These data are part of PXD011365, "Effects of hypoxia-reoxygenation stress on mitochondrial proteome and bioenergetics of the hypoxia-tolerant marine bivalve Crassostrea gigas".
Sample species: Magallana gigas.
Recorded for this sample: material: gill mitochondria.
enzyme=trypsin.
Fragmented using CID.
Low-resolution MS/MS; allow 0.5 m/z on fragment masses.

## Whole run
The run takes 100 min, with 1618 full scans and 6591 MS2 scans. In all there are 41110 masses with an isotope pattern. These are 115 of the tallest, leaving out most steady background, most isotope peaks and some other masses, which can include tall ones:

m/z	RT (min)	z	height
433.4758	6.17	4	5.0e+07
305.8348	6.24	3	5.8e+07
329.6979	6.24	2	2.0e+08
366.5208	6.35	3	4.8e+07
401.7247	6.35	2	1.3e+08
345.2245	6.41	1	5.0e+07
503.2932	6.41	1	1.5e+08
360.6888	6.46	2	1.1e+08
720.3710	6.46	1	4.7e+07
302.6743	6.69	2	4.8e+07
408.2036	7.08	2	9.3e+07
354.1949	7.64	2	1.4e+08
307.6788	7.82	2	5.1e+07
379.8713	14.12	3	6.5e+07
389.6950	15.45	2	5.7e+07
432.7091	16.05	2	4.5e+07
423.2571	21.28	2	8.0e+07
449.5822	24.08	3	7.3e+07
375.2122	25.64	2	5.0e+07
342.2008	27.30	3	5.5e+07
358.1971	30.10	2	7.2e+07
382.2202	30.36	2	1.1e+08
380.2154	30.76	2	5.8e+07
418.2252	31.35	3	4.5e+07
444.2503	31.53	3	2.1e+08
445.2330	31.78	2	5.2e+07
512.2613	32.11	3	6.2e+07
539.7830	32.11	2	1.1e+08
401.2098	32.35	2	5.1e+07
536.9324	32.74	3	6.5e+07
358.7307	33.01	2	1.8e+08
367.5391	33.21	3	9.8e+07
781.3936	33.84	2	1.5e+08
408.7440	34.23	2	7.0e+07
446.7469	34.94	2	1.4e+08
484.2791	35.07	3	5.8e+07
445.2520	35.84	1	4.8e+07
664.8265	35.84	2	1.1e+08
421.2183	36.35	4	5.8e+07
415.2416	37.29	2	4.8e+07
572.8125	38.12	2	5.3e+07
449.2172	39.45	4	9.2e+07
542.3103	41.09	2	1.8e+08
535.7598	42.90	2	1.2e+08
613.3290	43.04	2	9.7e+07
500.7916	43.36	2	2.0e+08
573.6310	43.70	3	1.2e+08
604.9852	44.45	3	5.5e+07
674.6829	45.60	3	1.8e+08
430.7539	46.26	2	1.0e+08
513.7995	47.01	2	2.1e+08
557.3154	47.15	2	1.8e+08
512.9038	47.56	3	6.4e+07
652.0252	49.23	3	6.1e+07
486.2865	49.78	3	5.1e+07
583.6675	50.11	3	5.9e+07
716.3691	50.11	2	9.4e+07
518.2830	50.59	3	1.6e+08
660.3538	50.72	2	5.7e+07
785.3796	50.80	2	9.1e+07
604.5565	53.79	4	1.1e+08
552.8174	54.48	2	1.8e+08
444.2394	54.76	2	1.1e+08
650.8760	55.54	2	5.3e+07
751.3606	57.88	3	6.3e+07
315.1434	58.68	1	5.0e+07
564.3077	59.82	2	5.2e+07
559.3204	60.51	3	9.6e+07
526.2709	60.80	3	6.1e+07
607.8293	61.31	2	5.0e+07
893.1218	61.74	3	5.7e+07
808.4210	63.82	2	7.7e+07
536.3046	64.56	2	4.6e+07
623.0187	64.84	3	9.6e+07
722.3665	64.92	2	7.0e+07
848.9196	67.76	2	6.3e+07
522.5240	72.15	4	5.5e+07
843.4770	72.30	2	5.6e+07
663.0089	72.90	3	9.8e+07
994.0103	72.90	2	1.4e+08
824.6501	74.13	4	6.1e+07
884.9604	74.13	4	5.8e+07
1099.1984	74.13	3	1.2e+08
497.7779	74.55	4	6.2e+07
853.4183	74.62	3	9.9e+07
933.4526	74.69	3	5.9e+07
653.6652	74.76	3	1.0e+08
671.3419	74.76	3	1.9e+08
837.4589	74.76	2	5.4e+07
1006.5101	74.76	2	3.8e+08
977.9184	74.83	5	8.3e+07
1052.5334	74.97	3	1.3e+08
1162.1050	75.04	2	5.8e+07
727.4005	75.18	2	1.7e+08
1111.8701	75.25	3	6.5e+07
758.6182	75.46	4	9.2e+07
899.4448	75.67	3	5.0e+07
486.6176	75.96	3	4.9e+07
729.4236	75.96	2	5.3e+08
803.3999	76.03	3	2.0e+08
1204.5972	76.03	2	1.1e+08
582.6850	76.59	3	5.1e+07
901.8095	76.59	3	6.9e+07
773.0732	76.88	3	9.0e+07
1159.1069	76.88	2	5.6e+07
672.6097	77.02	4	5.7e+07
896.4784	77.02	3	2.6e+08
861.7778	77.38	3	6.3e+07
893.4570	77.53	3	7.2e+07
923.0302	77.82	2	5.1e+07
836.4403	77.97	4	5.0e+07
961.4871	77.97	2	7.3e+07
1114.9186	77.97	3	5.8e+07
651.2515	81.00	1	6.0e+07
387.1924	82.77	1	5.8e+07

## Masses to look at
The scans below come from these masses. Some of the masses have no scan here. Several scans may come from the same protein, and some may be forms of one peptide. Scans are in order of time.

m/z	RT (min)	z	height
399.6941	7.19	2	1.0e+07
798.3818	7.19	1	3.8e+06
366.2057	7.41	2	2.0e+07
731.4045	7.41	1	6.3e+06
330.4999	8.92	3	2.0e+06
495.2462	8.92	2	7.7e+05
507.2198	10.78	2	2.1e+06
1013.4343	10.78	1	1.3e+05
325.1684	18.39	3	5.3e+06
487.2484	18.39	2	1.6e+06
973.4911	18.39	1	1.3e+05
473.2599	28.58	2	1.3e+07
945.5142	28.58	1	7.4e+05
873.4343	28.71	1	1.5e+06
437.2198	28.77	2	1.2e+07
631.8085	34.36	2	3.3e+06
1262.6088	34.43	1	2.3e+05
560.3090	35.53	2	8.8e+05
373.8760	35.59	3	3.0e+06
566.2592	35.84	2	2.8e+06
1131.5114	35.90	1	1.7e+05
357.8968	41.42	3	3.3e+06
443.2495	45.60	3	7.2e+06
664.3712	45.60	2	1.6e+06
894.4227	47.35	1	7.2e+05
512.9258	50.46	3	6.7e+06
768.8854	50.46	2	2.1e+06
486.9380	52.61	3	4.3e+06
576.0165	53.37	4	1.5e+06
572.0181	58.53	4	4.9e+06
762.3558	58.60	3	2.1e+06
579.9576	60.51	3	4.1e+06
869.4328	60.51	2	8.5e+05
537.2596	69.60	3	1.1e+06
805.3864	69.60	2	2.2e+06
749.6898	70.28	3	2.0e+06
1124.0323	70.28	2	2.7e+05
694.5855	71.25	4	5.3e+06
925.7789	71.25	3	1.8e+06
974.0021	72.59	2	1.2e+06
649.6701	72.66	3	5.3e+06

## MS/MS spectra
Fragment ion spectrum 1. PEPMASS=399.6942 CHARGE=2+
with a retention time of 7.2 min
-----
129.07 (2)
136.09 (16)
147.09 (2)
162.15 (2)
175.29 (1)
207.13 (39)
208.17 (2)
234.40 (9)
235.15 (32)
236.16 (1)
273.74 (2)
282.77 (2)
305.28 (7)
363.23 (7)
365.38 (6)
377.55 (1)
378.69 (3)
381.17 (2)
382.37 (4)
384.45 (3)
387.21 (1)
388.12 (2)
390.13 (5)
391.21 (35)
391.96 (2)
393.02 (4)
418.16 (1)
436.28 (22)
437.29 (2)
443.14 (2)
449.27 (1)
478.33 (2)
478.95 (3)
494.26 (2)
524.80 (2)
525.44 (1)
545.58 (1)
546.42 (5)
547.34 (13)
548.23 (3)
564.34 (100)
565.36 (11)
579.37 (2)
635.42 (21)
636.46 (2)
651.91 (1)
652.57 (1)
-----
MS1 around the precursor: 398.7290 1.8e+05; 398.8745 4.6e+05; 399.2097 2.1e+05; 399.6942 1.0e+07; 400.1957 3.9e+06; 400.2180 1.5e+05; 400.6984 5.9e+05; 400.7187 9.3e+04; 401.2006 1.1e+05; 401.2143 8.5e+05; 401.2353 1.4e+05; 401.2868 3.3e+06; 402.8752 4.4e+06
Ions assigned:
147.09	y1
305.28	y3
436.28	y4
564.34	y5
635.42	y6
235.15	b2
363.23	b3
494.26	b4
546.42	y5-H2O
273.74	y5-H2O 2+
207.13	a2
547.34	y5-NH3 or b5-H2O
437.29	y4 13C
636.46	y6 13C
Proposed peptide: YAQMASK 99%
Source protein: Multifunctional fusion protein (CGI_10003285, K1RGD1, Magallana gigas)

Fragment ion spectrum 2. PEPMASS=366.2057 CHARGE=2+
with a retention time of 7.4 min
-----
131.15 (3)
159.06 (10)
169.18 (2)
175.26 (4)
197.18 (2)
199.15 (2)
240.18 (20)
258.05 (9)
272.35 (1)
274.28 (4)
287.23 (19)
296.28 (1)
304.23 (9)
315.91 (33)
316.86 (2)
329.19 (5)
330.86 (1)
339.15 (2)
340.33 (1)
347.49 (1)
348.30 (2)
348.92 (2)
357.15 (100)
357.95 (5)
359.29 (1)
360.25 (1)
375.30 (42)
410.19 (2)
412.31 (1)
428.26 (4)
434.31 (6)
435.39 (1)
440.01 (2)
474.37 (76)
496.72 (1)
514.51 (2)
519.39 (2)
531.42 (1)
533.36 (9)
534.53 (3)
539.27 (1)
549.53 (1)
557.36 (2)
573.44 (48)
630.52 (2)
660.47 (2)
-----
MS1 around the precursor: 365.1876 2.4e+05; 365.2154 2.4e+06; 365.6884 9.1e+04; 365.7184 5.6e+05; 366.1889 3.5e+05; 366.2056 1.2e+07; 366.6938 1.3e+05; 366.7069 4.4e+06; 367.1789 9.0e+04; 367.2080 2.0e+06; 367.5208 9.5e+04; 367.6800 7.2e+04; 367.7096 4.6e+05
Ions assigned:
175.26	y1
304.23	y2
375.30	y3
474.37	y4
573.44	y5
660.47	y6
159.06	b2
258.05	b3
428.26	b5
240.18	b3-H2O
131.15	a2
287.23	y2-NH3 or y5 2+
357.15	p-H2O 2+
Proposed peptide: ASVVAER 99%
Source protein: beta-N-acetylhexosaminidase (CGI_10001718, K1Q6V0, Magallana gigas)

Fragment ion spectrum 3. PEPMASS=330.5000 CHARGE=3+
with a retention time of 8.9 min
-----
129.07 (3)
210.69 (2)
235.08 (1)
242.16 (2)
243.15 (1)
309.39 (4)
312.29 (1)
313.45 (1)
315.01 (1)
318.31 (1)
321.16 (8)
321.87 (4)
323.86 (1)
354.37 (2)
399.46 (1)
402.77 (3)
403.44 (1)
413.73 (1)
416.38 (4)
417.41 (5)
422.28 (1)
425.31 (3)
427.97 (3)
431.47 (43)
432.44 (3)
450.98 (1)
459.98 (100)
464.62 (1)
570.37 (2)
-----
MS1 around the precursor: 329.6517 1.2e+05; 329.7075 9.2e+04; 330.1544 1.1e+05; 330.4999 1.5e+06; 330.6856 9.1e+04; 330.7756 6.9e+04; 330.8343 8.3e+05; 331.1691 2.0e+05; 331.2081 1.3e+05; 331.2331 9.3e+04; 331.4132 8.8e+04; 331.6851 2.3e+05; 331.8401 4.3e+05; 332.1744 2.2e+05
Ions assigned:
354.37	y5 2+
402.77	y6 2+
431.47	y7 2+
459.98	y8 2+
Proposed peptide: AGGPHYLM(ox)K 99%
Source protein: Multifunctional fusion protein (CGI_10003285, K1RGD1, Magallana gigas)

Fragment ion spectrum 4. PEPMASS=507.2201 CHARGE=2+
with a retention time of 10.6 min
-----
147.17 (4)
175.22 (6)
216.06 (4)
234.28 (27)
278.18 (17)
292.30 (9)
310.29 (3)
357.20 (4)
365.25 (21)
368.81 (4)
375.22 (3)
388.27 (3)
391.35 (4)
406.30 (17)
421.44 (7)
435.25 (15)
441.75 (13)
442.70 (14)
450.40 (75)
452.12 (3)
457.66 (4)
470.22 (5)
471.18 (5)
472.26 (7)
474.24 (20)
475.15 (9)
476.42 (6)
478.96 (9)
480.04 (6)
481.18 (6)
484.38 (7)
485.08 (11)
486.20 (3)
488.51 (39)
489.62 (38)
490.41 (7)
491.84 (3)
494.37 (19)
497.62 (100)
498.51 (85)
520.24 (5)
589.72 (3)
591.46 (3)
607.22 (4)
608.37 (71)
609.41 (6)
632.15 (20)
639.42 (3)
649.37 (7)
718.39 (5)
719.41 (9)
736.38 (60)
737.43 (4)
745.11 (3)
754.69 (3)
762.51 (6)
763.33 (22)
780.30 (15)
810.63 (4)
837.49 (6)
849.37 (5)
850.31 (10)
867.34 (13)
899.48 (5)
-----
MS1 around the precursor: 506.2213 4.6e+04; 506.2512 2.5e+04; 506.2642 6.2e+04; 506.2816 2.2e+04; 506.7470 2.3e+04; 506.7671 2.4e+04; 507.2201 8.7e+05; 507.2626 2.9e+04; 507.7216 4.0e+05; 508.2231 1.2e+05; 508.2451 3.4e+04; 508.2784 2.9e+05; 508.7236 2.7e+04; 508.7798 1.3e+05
Ions assigned:
147.17	y1
234.28	y2
365.25	y3
494.37	y4
608.37	y5
736.38	y6
368.81	y6 2+
899.48	y7
450.40	y7 2+
478.96	y8 2+
278.18	b3
406.30	b4
520.24	b5
649.37	b6
780.30	b7
867.34	b8
718.39	y6-H2O
719.41	y6-NH3
388.27	b4-H2O
763.33	b7-NH3
849.37	b8-H2O
850.31	b8-NH3
609.41	y5 13C
737.43	y6 13C
Proposed peptide: GGYQNEMSK 99%
Source protein: beta-N-acetylhexosaminidase (CGI_10001718, K1Q6V0, Magallana gigas)

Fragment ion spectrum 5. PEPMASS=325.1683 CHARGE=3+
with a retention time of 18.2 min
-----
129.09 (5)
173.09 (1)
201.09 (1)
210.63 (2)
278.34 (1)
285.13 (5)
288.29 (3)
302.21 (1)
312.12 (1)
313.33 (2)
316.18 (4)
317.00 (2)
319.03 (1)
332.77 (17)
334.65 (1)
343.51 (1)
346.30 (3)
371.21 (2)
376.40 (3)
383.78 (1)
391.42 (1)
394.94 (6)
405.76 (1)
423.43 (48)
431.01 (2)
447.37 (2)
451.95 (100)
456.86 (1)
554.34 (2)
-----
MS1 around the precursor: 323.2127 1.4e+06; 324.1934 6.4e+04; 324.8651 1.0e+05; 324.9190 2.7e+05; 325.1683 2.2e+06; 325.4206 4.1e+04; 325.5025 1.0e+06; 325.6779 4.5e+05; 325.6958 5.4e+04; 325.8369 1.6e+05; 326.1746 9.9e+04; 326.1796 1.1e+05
Relative to scan 3, this peptide measures about 16.00 Da lighter. Shifted by that mass, divided by the ion's charge: scan 3's y5 2+ to 346.30, y6 2+ to 394.94, y7 2+ to 423.43, y8 2+ to 451.95.
Ions assigned:
346.30	y5 2+
394.94	y6 2+
423.43	y7 2+
451.95	y8 2+
210.63	b5 2+
Proposed peptide: AGGPHYLMK 99%
Source protein: Multifunctional fusion protein (CGI_10003285, K1RGD1, Magallana gigas)

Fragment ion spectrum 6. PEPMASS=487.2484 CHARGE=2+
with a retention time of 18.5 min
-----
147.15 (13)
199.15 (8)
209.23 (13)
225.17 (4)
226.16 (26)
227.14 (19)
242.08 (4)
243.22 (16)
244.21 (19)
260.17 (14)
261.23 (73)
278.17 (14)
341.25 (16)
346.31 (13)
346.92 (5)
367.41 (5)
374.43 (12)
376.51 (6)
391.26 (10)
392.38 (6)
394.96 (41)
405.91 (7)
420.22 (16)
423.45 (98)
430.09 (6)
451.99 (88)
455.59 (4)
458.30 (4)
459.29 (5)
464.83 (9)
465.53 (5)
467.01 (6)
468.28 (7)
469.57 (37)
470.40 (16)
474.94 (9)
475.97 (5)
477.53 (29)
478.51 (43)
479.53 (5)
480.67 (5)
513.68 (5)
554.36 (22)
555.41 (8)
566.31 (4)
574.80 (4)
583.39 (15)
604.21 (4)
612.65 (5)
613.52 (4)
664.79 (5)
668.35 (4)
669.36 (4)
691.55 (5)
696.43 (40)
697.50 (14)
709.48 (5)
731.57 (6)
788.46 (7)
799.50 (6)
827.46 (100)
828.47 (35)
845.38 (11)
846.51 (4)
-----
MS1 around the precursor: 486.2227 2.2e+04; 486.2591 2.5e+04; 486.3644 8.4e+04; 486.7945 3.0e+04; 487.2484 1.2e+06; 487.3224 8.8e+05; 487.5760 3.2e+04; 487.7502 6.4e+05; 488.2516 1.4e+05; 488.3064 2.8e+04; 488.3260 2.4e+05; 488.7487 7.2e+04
The same neutral mass as scan 5, in a different charge state and at about the same time. Shared peaks include that scan's y5 2+, y6 2+, y7 2+ and y8 2+.
Ions assigned:
147.15	y1
278.17	y2
391.26	y3
554.36	y4
691.55	y5
346.31	y5 2+
788.46	y6
394.96	y6 2+
845.38	y7
423.45	y7 2+
451.99	y8 2+
420.22	b5
583.39	b6
696.43	b7
827.46	b8
260.17	y2-H2O
261.23	y2-NH3
478.51	p-H2O 2+
697.50	b7 13C
828.47	b8 13C
846.51	y7 13C
Proposed peptide: AGGPHYLMK 99%
Source protein: Multifunctional fusion protein (CGI_10003285, K1RGD1, Magallana gigas)

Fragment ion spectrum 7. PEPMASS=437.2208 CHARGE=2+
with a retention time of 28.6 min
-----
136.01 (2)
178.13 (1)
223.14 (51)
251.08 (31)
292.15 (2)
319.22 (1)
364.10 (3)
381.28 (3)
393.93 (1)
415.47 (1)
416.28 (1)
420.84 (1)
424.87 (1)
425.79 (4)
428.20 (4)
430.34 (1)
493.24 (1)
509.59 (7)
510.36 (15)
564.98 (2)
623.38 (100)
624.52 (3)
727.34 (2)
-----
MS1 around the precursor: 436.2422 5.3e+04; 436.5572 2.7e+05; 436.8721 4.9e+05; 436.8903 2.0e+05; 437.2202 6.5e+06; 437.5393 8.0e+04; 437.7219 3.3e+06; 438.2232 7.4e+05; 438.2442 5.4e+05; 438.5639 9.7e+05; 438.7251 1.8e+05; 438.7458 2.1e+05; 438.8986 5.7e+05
Ions assigned:
381.28	y3
510.36	y4
623.38	y5
251.08	b2
727.34	b6
223.14	a2
428.20	p-H2O 2+
136.01	immonium Y
624.52	y5 13C
Proposed peptide: SYIEYAK 99%
Source protein: Multifunctional fusion protein (CGI_10003285, K1RGD1, Magallana gigas)

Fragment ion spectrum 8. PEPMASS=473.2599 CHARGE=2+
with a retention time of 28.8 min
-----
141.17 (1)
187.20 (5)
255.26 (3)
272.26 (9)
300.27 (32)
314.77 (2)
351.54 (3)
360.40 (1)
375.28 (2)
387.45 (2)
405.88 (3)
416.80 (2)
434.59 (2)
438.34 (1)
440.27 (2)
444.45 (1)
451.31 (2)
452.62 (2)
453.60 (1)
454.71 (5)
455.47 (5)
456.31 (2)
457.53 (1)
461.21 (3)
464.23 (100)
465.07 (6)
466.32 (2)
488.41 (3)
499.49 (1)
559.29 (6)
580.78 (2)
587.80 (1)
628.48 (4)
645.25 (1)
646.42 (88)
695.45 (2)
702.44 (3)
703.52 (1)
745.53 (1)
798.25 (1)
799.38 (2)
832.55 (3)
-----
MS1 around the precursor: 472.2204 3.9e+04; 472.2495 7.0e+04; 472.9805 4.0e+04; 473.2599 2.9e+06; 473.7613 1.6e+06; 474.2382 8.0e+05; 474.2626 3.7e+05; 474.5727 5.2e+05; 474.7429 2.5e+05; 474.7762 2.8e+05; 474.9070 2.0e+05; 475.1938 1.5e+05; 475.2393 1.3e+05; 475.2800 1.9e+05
Ions assigned:
488.41	y4
559.29	y5
646.42	y6
832.55	y7
416.80	y7 2+
300.27	b2
387.45	b3
628.48	y6-H2O
272.26	a2
464.23	p-H2O 2+
Proposed peptide: LWSAQNVK 99%
Source protein: beta-N-acetylhexosaminidase (CGI_10001718, K1Q6V0, Magallana gigas)

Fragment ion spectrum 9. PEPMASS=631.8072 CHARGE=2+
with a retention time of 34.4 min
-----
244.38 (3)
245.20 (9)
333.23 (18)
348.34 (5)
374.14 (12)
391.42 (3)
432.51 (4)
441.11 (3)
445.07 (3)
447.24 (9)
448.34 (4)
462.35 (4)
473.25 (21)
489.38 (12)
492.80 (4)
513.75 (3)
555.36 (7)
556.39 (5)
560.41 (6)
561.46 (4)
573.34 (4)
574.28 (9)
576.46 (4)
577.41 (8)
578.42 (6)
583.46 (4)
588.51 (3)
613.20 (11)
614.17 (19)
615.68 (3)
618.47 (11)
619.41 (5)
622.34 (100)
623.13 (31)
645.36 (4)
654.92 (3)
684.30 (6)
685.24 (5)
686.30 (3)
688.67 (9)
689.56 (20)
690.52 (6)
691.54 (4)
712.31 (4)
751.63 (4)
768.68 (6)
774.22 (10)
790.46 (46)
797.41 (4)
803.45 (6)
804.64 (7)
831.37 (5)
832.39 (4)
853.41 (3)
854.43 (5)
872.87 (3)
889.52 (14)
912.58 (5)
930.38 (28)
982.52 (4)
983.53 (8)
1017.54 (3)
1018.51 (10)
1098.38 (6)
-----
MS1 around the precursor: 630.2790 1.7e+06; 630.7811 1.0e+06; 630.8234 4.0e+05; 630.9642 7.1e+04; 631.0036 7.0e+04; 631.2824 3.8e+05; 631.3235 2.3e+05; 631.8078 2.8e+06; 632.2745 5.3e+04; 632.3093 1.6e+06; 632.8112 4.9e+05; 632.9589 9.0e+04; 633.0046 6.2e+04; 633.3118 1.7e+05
Ions assigned:
333.23	y3
489.38	y5
618.47	y6
689.56	y7
790.46	y8
889.52	y9
1018.51	y10
245.20	b2
374.14	b3
473.25	b4
574.28	b5
645.36	b6
774.22	b7
831.37	b8
930.38	b9
1017.54	b10
622.34	p-H2O 2+
619.41	y6 13C
690.52	y7 13C
Proposed peptide: DEEVTAEGVSVK 99%
Source protein: Uncharacterized protein (CGI_10003795, K1PCN1, Magallana gigas)

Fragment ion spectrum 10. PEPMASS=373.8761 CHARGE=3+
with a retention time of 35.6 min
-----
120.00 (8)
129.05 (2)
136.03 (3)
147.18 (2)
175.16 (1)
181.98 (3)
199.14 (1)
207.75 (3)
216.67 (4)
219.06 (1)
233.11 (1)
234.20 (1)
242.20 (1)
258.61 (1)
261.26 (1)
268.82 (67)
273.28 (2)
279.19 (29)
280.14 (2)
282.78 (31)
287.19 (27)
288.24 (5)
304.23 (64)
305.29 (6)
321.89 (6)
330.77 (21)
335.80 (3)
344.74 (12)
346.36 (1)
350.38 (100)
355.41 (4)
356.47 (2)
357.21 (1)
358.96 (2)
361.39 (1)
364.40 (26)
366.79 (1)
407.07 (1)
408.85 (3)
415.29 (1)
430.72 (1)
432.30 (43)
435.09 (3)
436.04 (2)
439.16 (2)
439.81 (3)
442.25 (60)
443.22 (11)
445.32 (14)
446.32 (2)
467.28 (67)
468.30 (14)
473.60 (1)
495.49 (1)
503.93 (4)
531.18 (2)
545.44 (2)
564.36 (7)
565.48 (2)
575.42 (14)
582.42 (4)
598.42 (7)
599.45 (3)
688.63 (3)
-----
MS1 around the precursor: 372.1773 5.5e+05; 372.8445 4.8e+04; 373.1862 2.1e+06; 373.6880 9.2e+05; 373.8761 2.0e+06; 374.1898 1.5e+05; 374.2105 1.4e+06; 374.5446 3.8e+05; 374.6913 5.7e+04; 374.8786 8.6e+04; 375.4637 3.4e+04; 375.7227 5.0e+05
Ions assigned:
304.23	y2
432.30	y3
545.44	y4
273.28	y4 2+
439.81	y7 2+
503.93	y8 2+
575.42	b5
688.63	b6
344.74	b6 2+
408.85	b7 2+
287.19	y2-NH3
279.19	b5-H2O 2+
120.00	immonium F
Proposed peptide: IKFDAIQER 99%
Source protein: Uncharacterized protein (CGI_10003795, K1PCN1, Magallana gigas)

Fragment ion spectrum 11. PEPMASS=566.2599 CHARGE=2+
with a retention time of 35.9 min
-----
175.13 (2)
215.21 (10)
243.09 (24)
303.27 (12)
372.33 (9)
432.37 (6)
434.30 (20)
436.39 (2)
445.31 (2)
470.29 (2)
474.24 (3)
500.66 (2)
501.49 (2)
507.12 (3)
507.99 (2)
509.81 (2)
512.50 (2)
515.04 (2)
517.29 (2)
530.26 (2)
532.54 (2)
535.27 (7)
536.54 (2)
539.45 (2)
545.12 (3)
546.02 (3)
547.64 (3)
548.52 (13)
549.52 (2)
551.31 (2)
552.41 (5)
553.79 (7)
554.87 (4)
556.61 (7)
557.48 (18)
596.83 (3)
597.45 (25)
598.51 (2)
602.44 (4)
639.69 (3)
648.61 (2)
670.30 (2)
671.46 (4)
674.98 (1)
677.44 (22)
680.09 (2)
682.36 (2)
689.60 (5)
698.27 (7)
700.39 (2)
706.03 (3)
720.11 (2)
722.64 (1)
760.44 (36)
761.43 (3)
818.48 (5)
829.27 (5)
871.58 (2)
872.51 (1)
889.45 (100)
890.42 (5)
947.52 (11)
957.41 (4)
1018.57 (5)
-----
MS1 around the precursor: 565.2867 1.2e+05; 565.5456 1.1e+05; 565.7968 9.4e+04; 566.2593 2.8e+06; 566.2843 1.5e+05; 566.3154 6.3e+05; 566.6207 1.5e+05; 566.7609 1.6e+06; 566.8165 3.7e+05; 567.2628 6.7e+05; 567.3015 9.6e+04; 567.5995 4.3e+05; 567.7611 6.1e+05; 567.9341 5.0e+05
Ions assigned:
175.13	y1
303.27	y2
434.30	y3
597.45	y4
760.44	y5
889.45	y6
1018.57	y7
243.09	b2
372.33	b3
535.27	b4
698.27	b5
829.27	b6
957.41	b7
871.58	y6-H2O
215.21	a2
557.48	p-H2O 2+
598.51	y4 13C
761.43	y5 13C
890.42	y6 13C
Proposed peptide: LEEYYMQR 99%
Source protein: beta-N-acetylhexosaminidase (CGI_10001718, K1Q6V0, Magallana gigas)

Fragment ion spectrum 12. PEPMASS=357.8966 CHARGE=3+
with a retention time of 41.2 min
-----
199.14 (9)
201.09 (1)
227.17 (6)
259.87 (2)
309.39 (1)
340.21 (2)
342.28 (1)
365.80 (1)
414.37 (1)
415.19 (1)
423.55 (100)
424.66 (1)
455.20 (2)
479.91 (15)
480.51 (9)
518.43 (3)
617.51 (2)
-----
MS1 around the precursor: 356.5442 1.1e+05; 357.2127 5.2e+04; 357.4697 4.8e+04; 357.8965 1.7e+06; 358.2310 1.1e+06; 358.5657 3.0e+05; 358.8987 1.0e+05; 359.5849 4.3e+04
Ions assigned:
518.43	y5
259.87	y5 2+
617.51	y6
423.55	y8 2+
479.91	y9 2+
227.17	b2
342.28	b3
199.14	a2
Proposed peptide: LLDIVSGVKK 99%
Source protein: beta-N-acetylhexosaminidase (CGI_10001718, K1Q6V0, Magallana gigas)

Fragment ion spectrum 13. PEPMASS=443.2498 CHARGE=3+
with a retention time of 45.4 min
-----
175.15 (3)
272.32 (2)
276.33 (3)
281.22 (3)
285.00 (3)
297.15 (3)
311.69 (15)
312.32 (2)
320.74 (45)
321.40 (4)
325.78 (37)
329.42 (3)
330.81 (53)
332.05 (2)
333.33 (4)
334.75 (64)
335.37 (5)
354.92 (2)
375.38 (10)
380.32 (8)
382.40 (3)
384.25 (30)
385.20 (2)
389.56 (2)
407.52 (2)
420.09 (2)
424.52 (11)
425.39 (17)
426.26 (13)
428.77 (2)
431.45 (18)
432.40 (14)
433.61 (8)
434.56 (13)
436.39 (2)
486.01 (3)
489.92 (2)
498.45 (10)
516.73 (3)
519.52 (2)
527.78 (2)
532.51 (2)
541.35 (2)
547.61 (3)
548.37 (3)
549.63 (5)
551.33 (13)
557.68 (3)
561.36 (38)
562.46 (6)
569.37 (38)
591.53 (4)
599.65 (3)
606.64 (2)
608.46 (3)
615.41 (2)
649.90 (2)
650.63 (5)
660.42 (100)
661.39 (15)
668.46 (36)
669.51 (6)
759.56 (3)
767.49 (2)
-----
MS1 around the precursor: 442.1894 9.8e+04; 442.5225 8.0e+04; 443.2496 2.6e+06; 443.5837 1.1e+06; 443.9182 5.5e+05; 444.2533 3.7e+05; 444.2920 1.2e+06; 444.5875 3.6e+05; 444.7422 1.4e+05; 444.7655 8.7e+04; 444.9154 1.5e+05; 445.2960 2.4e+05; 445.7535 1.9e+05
Ions assigned:
333.33	y2
561.36	y4
660.42	y5
330.81	y5 2+
759.56	y6
380.32	y6 2+
569.37	b5
668.46	b6
334.75	b6 2+
767.49	b7
384.25	b7 2+
498.45	b9 2+
551.33	b5-H2O
325.78	b6-H2O 2+
375.38	b7-H2O 2+
562.46	y4 13C
661.39	y5 13C
669.51	b6 13C
Proposed peptide: VRPDTVVEVWK 99%
Source protein: beta-N-acetylhexosaminidase (CGI_10001718, K1Q6V0, Magallana gigas)

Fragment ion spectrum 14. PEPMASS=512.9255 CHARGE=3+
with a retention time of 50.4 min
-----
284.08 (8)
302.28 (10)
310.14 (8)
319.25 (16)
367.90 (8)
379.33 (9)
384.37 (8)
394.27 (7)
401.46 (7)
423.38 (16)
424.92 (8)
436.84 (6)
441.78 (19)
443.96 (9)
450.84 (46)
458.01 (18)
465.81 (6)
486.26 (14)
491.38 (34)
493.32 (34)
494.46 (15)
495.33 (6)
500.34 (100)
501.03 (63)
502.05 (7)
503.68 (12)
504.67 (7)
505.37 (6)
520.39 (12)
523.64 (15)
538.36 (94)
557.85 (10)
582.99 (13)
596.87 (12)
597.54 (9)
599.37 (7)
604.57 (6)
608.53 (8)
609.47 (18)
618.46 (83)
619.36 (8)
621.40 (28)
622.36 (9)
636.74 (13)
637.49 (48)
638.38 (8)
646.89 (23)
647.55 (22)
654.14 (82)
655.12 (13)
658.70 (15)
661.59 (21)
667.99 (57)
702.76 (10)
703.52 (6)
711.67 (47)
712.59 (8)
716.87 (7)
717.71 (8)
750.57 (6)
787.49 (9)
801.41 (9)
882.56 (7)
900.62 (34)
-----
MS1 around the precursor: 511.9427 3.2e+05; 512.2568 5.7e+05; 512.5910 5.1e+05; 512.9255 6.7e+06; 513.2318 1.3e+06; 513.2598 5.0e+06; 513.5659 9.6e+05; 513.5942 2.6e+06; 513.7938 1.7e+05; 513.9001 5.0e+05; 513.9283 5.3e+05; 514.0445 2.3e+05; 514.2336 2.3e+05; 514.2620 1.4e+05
Ions assigned:
423.38	y3
538.36	y4
637.49	y5
750.57	y6
582.99	y9 2+
618.46	y10 2+
667.99	y11 2+
711.67	y12 2+
302.28	b3
787.49	b7
394.27	b7 2+
900.62	b8
450.84	b8 2+
500.34	b9 2+
557.85	b10 2+
608.53	b11 2+
520.39	y4-H2O
882.56	b8-H2O
491.38	b9-H2O 2+
638.38	y5 13C
Proposed peptide: DSVAREELVDTFR 99%
Source protein: Multifunctional fusion protein (CGI_10003285, K1RGD1, Magallana gigas)

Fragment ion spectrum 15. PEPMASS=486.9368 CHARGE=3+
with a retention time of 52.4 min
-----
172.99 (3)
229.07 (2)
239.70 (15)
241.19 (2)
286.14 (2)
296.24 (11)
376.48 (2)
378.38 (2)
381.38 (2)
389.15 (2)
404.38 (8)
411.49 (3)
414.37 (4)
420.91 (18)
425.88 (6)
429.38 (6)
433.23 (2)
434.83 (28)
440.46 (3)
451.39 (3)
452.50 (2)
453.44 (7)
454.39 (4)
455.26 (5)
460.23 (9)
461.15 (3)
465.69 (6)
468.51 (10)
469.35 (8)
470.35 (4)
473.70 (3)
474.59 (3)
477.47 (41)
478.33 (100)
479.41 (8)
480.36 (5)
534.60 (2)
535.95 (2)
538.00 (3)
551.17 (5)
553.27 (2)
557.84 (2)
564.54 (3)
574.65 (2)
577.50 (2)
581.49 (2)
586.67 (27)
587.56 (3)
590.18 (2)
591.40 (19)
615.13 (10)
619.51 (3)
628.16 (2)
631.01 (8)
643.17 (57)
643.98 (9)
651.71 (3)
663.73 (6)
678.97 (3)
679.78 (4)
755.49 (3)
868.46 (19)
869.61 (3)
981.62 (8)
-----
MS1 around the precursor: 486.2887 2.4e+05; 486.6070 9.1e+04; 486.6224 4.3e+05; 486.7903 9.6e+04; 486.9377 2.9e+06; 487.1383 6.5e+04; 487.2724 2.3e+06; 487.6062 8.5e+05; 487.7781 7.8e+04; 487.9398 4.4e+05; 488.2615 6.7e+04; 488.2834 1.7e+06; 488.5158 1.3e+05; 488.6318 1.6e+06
Ions assigned:
478.33	y4
239.70	y4 2+
591.40	y5
296.24	y5 2+
631.01	y10 2+
420.91	y10 3+
440.46	b4
755.49	b6
378.38	b6 2+
868.46	b7
434.83	b7 2+
981.62	b8
460.23	y4-H2O
461.15	y4-H2O 13C
479.41	y4 13C
869.61	b7 13C
Proposed peptide: TPLKEWLLPSM(ox)K 99%
Source protein: Multifunctional fusion protein (CGI_10003285, K1RGD1, Magallana gigas)

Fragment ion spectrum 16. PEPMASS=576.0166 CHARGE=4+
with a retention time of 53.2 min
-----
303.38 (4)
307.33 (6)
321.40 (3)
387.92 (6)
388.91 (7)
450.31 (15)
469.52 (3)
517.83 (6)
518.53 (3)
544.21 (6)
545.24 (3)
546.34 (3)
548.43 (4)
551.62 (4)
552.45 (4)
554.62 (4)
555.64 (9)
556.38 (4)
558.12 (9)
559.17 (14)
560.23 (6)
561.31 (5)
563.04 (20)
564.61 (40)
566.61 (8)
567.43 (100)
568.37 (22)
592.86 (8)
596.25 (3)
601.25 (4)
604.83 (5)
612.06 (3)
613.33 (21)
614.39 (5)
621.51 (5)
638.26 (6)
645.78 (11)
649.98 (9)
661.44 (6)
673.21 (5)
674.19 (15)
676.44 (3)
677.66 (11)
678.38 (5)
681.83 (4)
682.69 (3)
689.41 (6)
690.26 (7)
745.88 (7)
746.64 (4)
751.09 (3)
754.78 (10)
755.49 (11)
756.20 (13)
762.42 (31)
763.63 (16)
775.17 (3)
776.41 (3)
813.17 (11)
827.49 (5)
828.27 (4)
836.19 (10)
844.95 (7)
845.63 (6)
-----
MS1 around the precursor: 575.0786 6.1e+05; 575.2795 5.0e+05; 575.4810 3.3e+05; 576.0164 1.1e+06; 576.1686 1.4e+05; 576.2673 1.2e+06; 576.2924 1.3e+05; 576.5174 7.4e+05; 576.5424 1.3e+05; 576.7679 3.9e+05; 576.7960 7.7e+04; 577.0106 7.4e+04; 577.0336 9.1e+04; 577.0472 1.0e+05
Ions assigned:
303.38	y2
450.31	y3
613.33	y4
776.41	y5
674.19	y10 2+
755.49	y11 2+
813.17	y12 2+
836.19	b14-H2O 2+
614.39	y4 13C
Proposed peptide: QKDFGTDYAKLEEYYM(ox)QR 99%
Source protein: beta-N-acetylhexosaminidase (CGI_10001718, K1Q6V0, Magallana gigas)

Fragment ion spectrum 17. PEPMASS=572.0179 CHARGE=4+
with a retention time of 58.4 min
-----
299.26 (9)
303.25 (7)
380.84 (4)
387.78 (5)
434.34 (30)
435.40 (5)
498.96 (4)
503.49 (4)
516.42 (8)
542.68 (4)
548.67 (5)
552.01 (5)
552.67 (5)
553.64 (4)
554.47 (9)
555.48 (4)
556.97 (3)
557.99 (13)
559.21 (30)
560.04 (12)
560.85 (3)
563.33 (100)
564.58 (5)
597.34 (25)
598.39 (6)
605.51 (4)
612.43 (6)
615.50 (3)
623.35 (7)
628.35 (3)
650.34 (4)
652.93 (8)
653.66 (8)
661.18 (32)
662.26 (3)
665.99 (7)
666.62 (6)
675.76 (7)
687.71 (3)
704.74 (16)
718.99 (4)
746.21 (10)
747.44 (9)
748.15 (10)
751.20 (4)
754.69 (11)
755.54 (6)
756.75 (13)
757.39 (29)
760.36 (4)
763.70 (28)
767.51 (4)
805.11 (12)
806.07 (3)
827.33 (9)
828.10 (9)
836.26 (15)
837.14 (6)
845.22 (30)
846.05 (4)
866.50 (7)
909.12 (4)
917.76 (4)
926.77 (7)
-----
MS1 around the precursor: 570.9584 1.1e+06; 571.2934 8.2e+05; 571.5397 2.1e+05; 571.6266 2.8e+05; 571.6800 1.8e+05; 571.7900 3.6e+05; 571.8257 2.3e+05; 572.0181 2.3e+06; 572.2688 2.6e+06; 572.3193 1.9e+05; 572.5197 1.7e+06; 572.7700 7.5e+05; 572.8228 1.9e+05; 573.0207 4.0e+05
Relative to scan 16, this peptide measures about 15.99 Da lighter. The peaks in common include scan 16's y2. Moved by the same mass, divided by the ion's charge: that scan's y3 to 434.34, y4 to 597.34, y5 to 760.36, y10 2+ to 665.99, y12 2+ to 805.11.
Ions assigned:
303.25	y2
434.34	y3
597.34	y4
299.26	y4 2+
760.36	y5
665.99	y10 2+
805.11	y12 2+
763.70	b13 2+
845.22	b14 2+
559.21	b5-NH3
435.40	y3 13C
560.04	b5-NH3 13C
598.39	y4 13C
Proposed peptide: QKDFGTDYAKLEEYYMQR 90%
Source protein: beta-N-acetylhexosaminidase (CGI_10001718, K1Q6V0, Magallana gigas)

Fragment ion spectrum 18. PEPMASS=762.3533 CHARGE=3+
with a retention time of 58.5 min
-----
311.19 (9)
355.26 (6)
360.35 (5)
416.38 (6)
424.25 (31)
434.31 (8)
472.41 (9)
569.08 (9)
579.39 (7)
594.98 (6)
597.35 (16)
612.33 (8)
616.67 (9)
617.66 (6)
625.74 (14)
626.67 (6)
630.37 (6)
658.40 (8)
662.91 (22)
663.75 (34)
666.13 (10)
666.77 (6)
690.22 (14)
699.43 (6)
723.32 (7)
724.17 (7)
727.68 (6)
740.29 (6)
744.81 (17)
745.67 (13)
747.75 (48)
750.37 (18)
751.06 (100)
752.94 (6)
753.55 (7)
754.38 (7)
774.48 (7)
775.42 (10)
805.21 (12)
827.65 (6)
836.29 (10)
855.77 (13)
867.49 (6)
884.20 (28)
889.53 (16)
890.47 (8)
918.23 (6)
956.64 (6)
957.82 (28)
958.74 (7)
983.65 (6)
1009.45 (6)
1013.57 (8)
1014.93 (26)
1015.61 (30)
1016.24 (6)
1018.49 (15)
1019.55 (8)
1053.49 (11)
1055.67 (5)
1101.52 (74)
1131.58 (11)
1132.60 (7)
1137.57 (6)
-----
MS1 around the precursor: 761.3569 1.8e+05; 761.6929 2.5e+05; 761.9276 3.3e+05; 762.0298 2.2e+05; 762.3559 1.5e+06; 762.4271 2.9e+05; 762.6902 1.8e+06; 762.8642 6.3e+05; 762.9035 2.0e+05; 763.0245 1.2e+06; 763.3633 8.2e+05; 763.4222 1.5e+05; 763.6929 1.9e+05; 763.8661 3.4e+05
The same neutral mass as scan 17, in a different charge state and at about the same time. Shared peaks include that scan's y3, y4, y10 2+ and y12 2+.
Ions assigned:
434.31	y3
597.35	y4
889.53	y6
1018.49	y7
1131.58	y8
630.37	y9 2+
666.13	y10 2+
747.75	y11 2+
805.21	y12 2+
855.77	y13 2+
884.20	y14 2+
957.82	y15 2+
1014.93	y16 2+
579.39	y4-H2O
355.26	b3-NH3
774.48	b7-H2O
775.42	b7-NH3
569.08	b10-H2O 2+
890.47	y6 13C
1019.55	y7 13C
1132.60	y8 13C
Proposed peptide: QKDFGTDYAKLEEYYMQR 99%
Source protein: beta-N-acetylhexosaminidase (CGI_10001718, K1Q6V0, Magallana gigas)

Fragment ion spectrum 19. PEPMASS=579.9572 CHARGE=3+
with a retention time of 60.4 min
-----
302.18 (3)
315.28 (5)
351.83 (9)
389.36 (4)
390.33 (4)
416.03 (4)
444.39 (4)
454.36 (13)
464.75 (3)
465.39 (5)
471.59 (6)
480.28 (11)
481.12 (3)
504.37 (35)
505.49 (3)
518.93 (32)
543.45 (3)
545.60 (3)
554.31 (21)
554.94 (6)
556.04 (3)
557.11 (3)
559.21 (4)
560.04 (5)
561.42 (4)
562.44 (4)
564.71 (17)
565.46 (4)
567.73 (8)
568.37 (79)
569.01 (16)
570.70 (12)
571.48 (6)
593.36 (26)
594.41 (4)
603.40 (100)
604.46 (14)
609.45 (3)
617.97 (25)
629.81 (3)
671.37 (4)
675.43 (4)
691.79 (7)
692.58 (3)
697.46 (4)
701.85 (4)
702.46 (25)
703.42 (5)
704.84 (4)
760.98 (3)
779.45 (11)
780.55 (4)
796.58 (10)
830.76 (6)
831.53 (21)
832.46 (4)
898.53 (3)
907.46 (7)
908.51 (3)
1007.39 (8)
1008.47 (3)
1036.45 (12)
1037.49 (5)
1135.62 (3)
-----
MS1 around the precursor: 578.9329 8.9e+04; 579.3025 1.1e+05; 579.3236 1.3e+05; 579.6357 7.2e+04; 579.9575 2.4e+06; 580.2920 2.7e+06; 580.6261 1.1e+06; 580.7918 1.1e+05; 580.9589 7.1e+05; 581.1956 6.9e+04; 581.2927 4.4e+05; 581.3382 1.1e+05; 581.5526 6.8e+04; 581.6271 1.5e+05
Ions assigned:
389.36	y4
504.37	y5
603.40	y6
302.18	y6 2+
702.46	y7
351.83	y7 2+
831.53	y8
593.36	b5
779.45	b6
907.46	b7
454.36	b7 2+
1036.45	b8
518.93	b8 2+
1135.62	b9
568.37	b9 2+
617.97	b10 2+
675.43	b11 2+
760.98	b13 2+
480.28	b4 or y9 2+
796.58	b14 2+ or y14-H2O 2+
505.49	y5 13C
594.41	b5 13C
604.46	y6 13C
703.42	y7 13C
780.55	b6 13C
832.46	y8 13C
908.51	b7 13C
1037.49	b8 13C
Proposed peptide: KGYMIWQEVVDNGAK 99%
Source protein: beta-N-acetylhexosaminidase (CGI_10001718, K1Q6V0, Magallana gigas)

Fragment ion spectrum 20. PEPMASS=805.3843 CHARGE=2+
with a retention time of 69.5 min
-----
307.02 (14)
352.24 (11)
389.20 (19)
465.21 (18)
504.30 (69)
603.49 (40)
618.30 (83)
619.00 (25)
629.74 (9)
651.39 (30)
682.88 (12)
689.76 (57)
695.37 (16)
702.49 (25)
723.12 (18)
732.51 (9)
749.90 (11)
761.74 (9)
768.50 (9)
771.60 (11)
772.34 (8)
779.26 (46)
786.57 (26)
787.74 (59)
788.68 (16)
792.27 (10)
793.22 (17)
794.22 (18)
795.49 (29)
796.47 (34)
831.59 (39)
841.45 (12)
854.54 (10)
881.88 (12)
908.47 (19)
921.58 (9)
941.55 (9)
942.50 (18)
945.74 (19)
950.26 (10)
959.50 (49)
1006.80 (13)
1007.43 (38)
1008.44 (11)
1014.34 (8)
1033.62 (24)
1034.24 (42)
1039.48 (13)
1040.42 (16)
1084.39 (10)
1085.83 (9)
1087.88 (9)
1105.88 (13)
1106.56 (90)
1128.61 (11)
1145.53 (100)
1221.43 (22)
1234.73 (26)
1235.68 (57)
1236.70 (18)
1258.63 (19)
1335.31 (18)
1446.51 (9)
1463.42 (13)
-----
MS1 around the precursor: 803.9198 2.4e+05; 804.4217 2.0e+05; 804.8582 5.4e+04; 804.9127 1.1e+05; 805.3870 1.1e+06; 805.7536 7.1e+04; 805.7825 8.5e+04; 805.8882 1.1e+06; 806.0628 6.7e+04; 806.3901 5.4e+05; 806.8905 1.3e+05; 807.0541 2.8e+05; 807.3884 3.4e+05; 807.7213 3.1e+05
Relative to scan 19, the neutral mass is about 128.10 Da lighter. The peaks in common include that scan's y4, y5, y6, y7 and y8. Shifted by that mass: scan 19's b5 to 465.21 (b4 here), b6 to 651.39 (b5 here), b7 to 779.26 (b6 here), b8 to 908.47 (b7 here), b9 to 1007.43 (b8 here).
Ions assigned:
389.20	y4
504.30	y5
603.49	y6
702.49	y7
831.59	y8
959.50	y9
1145.53	y10
1258.63	y11
695.37	y12 2+
352.24	b3
465.21	b4
651.39	b5
779.26	b6
908.47	b7
1007.43	b8
1106.56	b9
1221.43	b10
941.55	y9-H2O
942.50	y9-NH3
1128.61	y10-NH3
796.47	p-H2O 2+
1008.44	b8 13C
Proposed peptide: GYMIWQEVVDNGAK 99%
Source protein: beta-N-acetylhexosaminidase (CGI_10001718, K1Q6V0, Magallana gigas)

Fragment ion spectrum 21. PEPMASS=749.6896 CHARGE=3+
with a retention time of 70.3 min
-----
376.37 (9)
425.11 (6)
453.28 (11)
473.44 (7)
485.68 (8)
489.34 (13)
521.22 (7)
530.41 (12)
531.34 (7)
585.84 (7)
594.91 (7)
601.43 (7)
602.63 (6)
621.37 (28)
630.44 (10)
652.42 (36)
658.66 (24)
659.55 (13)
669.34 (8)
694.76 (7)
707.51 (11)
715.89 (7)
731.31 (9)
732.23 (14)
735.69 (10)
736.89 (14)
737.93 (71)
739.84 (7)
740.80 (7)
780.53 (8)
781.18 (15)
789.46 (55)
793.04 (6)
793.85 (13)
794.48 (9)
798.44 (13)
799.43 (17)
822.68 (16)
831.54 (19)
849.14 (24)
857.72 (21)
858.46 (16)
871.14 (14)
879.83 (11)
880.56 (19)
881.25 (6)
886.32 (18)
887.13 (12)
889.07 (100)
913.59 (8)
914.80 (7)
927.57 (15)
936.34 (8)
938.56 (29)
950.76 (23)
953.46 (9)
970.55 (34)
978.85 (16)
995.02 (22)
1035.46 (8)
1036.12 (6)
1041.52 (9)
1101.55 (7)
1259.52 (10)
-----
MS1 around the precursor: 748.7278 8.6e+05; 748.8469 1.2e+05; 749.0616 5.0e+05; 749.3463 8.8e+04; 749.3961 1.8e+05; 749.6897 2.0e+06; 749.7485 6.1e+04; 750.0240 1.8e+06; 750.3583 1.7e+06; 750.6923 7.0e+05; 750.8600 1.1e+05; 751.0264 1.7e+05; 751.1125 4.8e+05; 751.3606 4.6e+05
Ions assigned:
376.37	y3
489.34	y4
652.42	y5
799.43	y6
913.59	y7
970.55	y8
1041.52	y9
707.51	y12 2+
781.18	y13 2+
831.54	y14 2+
889.07	y15 2+
938.56	y16 2+
995.02	y17 2+
798.44	b14 2+
953.46	y8-NH3
453.28	b4-H2O
669.34	b6-H2O
1101.55	b9-H2O
594.91	b10-H2O 2+
630.44	b11-H2O 2+
715.89	b13-H2O 2+
789.46	b14-H2O 2+
871.14	b15-H2O 2+
927.57	b16-H2O 2+
879.83	b15 2+ or y15-H2O 2+
Proposed peptide: EELVDTFRESAGNFYINDK 99%
Source protein: Multifunctional fusion protein (CGI_10003285, K1RGD1, Magallana gigas)

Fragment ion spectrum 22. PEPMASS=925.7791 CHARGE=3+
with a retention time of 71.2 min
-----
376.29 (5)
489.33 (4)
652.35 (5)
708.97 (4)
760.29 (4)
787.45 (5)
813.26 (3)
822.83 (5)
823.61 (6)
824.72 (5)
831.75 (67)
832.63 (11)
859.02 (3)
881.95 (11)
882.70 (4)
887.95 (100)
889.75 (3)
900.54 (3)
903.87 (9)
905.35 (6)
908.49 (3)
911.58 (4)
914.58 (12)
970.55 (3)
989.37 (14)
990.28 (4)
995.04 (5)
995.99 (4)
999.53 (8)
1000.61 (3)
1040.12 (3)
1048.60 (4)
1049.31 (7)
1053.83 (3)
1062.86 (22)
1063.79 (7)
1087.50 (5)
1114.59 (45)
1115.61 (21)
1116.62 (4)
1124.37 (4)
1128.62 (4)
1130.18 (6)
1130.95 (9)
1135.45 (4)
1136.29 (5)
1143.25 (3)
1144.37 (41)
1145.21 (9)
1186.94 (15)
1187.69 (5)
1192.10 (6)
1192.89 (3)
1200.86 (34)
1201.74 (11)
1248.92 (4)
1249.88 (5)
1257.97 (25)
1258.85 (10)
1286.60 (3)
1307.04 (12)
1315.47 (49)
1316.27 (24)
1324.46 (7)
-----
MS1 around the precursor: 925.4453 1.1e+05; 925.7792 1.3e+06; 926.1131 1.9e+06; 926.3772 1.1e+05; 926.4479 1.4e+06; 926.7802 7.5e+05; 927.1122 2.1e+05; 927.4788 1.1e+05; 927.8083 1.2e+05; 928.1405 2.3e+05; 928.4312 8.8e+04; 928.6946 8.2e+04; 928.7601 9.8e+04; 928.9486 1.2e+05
Relative to scan 21, this peptide measures about 528.27 Da heavier. Shared peaks include scan 21's y3, y4, y5, y8, y14 2+ and y17 2+. Shifted by that mass, divided by the ion's charge: that scan's b14 2+ to 1062.86 (b19 2+ here).
Ions assigned:
376.29	y3
489.33	y4
652.35	y5
970.55	y8
1128.62	y10
831.75	y14 2+
995.04	y17 2+
1124.37	y19 2+
787.45	b7
900.54	b8
999.53	b9
1114.59	b10
903.87	b16 2+
989.37	b18 2+
1062.86	b19 2+
1144.37	b20 2+
1200.86	b21 2+
1257.97	b22 2+
1315.47	b23 2+
1000.61	b9 13C
1115.61	b10 13C
Proposed peptide: DSVAREELVDTFRESAGNFYINDK 99%
Source protein: Multifunctional fusion protein (CGI_10003285, K1RGD1, Magallana gigas)

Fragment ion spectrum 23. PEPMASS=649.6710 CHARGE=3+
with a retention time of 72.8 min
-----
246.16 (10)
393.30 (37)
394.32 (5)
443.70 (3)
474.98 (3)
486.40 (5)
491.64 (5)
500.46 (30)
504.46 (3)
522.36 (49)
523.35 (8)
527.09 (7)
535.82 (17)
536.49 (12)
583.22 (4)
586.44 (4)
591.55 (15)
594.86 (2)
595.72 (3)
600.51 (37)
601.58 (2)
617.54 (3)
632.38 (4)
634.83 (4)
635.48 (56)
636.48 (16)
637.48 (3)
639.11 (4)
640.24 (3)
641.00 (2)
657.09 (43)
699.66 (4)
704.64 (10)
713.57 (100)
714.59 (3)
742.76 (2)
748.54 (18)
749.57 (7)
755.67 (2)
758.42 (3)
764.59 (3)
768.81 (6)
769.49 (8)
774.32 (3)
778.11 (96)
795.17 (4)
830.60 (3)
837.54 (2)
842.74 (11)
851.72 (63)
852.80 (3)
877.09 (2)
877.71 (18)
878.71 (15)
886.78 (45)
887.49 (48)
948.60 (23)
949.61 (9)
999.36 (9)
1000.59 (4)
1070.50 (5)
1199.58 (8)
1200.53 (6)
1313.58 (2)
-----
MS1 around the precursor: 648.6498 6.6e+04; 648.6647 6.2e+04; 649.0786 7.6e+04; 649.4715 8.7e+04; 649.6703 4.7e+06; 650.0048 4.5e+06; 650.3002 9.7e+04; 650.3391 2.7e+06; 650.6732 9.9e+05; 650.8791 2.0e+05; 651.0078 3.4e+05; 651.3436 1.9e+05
Ions assigned:
246.16	y2
393.30	y3
522.36	y4
635.48	y5
748.54	y6
877.71	y7
948.60	y8
474.98	y8 2+
758.42	b6
999.36	b8
500.46	b8 2+
1070.50	b9
535.82	b9 2+
1199.58	b10
600.51	b10 2+
657.09	b11 2+
713.57	b12 2+
778.11	b13 2+
851.72	b14 2+
591.55	b10-H2O 2+
704.64	b12-H2O 2+
842.74	b14-H2O 2+
886.78	b15 2+ or b7
394.32	y3 13C
523.35	y4 13C
636.48	y5 13C
749.57	y6 13C
949.61	y8 13C
1200.53	b10 13C
Proposed peptide: HIYTQDQIAEIIEFAR 99%
Source protein: beta-N-acetylhexosaminidase (CGI_10001718, K1Q6V0, Magallana gigas)

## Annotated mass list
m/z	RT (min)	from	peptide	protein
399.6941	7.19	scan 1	YAQMASK	Multifunctional fusion protein (K1RGD1)
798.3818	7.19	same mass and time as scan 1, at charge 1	YAQMASK	Multifunctional fusion protein (K1RGD1)
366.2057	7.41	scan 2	ASVVAER	beta-N-acetylhexosaminidase (K1Q6V0)
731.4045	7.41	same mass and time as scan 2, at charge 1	ASVVAER	beta-N-acetylhexosaminidase (K1Q6V0)
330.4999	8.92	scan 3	AGGPHYLM(ox)K	Multifunctional fusion protein (K1RGD1)
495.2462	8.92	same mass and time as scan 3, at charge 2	AGGPHYLM(ox)K	Multifunctional fusion protein (K1RGD1)
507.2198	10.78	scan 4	GGYQNEMSK	beta-N-acetylhexosaminidase (K1Q6V0)
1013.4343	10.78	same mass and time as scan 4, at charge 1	GGYQNEMSK	beta-N-acetylhexosaminidase (K1Q6V0)
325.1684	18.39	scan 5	AGGPHYLMK	Multifunctional fusion protein (K1RGD1)
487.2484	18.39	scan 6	AGGPHYLMK	Multifunctional fusion protein (K1RGD1)
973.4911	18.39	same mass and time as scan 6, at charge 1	AGGPHYLMK	Multifunctional fusion protein (K1RGD1)
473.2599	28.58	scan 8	LWSAQNVK	beta-N-acetylhexosaminidase (K1Q6V0)
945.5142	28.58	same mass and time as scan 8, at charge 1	LWSAQNVK	beta-N-acetylhexosaminidase (K1Q6V0)
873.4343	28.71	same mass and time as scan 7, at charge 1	SYIEYAK	Multifunctional fusion protein (K1RGD1)
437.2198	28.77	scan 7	SYIEYAK	Multifunctional fusion protein (K1RGD1)
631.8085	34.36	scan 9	DEEVTAEGVSVK	Uncharacterized protein (K1PCN1)
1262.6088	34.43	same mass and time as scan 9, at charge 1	DEEVTAEGVSVK	Uncharacterized protein (K1PCN1)
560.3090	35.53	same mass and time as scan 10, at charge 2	IKFDAIQER	Uncharacterized protein (K1PCN1)
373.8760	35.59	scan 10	IKFDAIQER	Uncharacterized protein (K1PCN1)
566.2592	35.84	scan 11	LEEYYMQR	beta-N-acetylhexosaminidase (K1Q6V0)
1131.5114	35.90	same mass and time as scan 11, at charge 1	LEEYYMQR	beta-N-acetylhexosaminidase (K1Q6V0)
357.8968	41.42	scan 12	LLDIVSGVKK	beta-N-acetylhexosaminidase (K1Q6V0)
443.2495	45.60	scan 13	VRPDTVVEVWK	beta-N-acetylhexosaminidase (K1Q6V0)
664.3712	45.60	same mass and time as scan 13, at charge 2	VRPDTVVEVWK	beta-N-acetylhexosaminidase (K1Q6V0)
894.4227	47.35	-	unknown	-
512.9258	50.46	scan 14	DSVAREELVDTFR	Multifunctional fusion protein (K1RGD1)
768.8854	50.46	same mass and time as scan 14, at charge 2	DSVAREELVDTFR	Multifunctional fusion protein (K1RGD1)
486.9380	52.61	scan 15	TPLKEWLLPSM(ox)K	Multifunctional fusion protein (K1RGD1)
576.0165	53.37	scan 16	QKDFGTDYAKLEEYYM(ox)QR	beta-N-acetylhexosaminidase (K1Q6V0)
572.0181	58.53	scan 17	QKDFGTDYAKLEEYYMQR	beta-N-acetylhexosaminidase (K1Q6V0)
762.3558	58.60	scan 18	QKDFGTDYAKLEEYYMQR	beta-N-acetylhexosaminidase (K1Q6V0)
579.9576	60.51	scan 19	KGYMIWQEVVDNGAK	beta-N-acetylhexosaminidase (K1Q6V0)
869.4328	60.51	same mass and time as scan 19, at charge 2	KGYMIWQEVVDNGAK	beta-N-acetylhexosaminidase (K1Q6V0)
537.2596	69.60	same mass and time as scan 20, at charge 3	GYMIWQEVVDNGAK	beta-N-acetylhexosaminidase (K1Q6V0)
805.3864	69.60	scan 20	GYMIWQEVVDNGAK	beta-N-acetylhexosaminidase (K1Q6V0)
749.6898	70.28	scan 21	EELVDTFRESAGNFYINDK	Multifunctional fusion protein (K1RGD1)
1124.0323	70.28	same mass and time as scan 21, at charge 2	EELVDTFRESAGNFYINDK	Multifunctional fusion protein (K1RGD1)
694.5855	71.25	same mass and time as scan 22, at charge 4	DSVAREELVDTFRESAGNFYINDK	Multifunctional fusion protein (K1RGD1)
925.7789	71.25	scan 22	DSVAREELVDTFRESAGNFYINDK	Multifunctional fusion protein (K1RGD1)
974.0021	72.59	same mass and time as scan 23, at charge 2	HIYTQDQIAEIIEFAR	beta-N-acetylhexosaminidase (K1Q6V0)
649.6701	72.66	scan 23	HIYTQDQIAEIIEFAR	beta-N-acetylhexosaminidase (K1Q6V0)

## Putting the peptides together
- Scans 1, 3, 5, 6, 7, 14, 15, 21 and 22: 7 peptides of Multifunctional fusion protein (CGI_10003285, K1RGD1, Magallana gigas). These scans cover residues 407-413, 471-477, 491-514, 537-545 and 557-568 of its 568 residues.
- Scans 2, 4, 8, 11, 12, 13, 16, 17, 18, 19, 20 and 23: 10 peptides of beta-N-acetylhexosaminidase (CGI_10001718, K1Q6V0, Magallana gigas). These scans cover residues 79-94, 188-229, 298-317 and 388-402 of its 444 residues.
- Scans 9 and 10: 2 peptides of Uncharacterized protein (CGI_10003795, K1PCN1, Magallana gigas). These scans cover residues 21-32 and 57-65 of its 293 residues.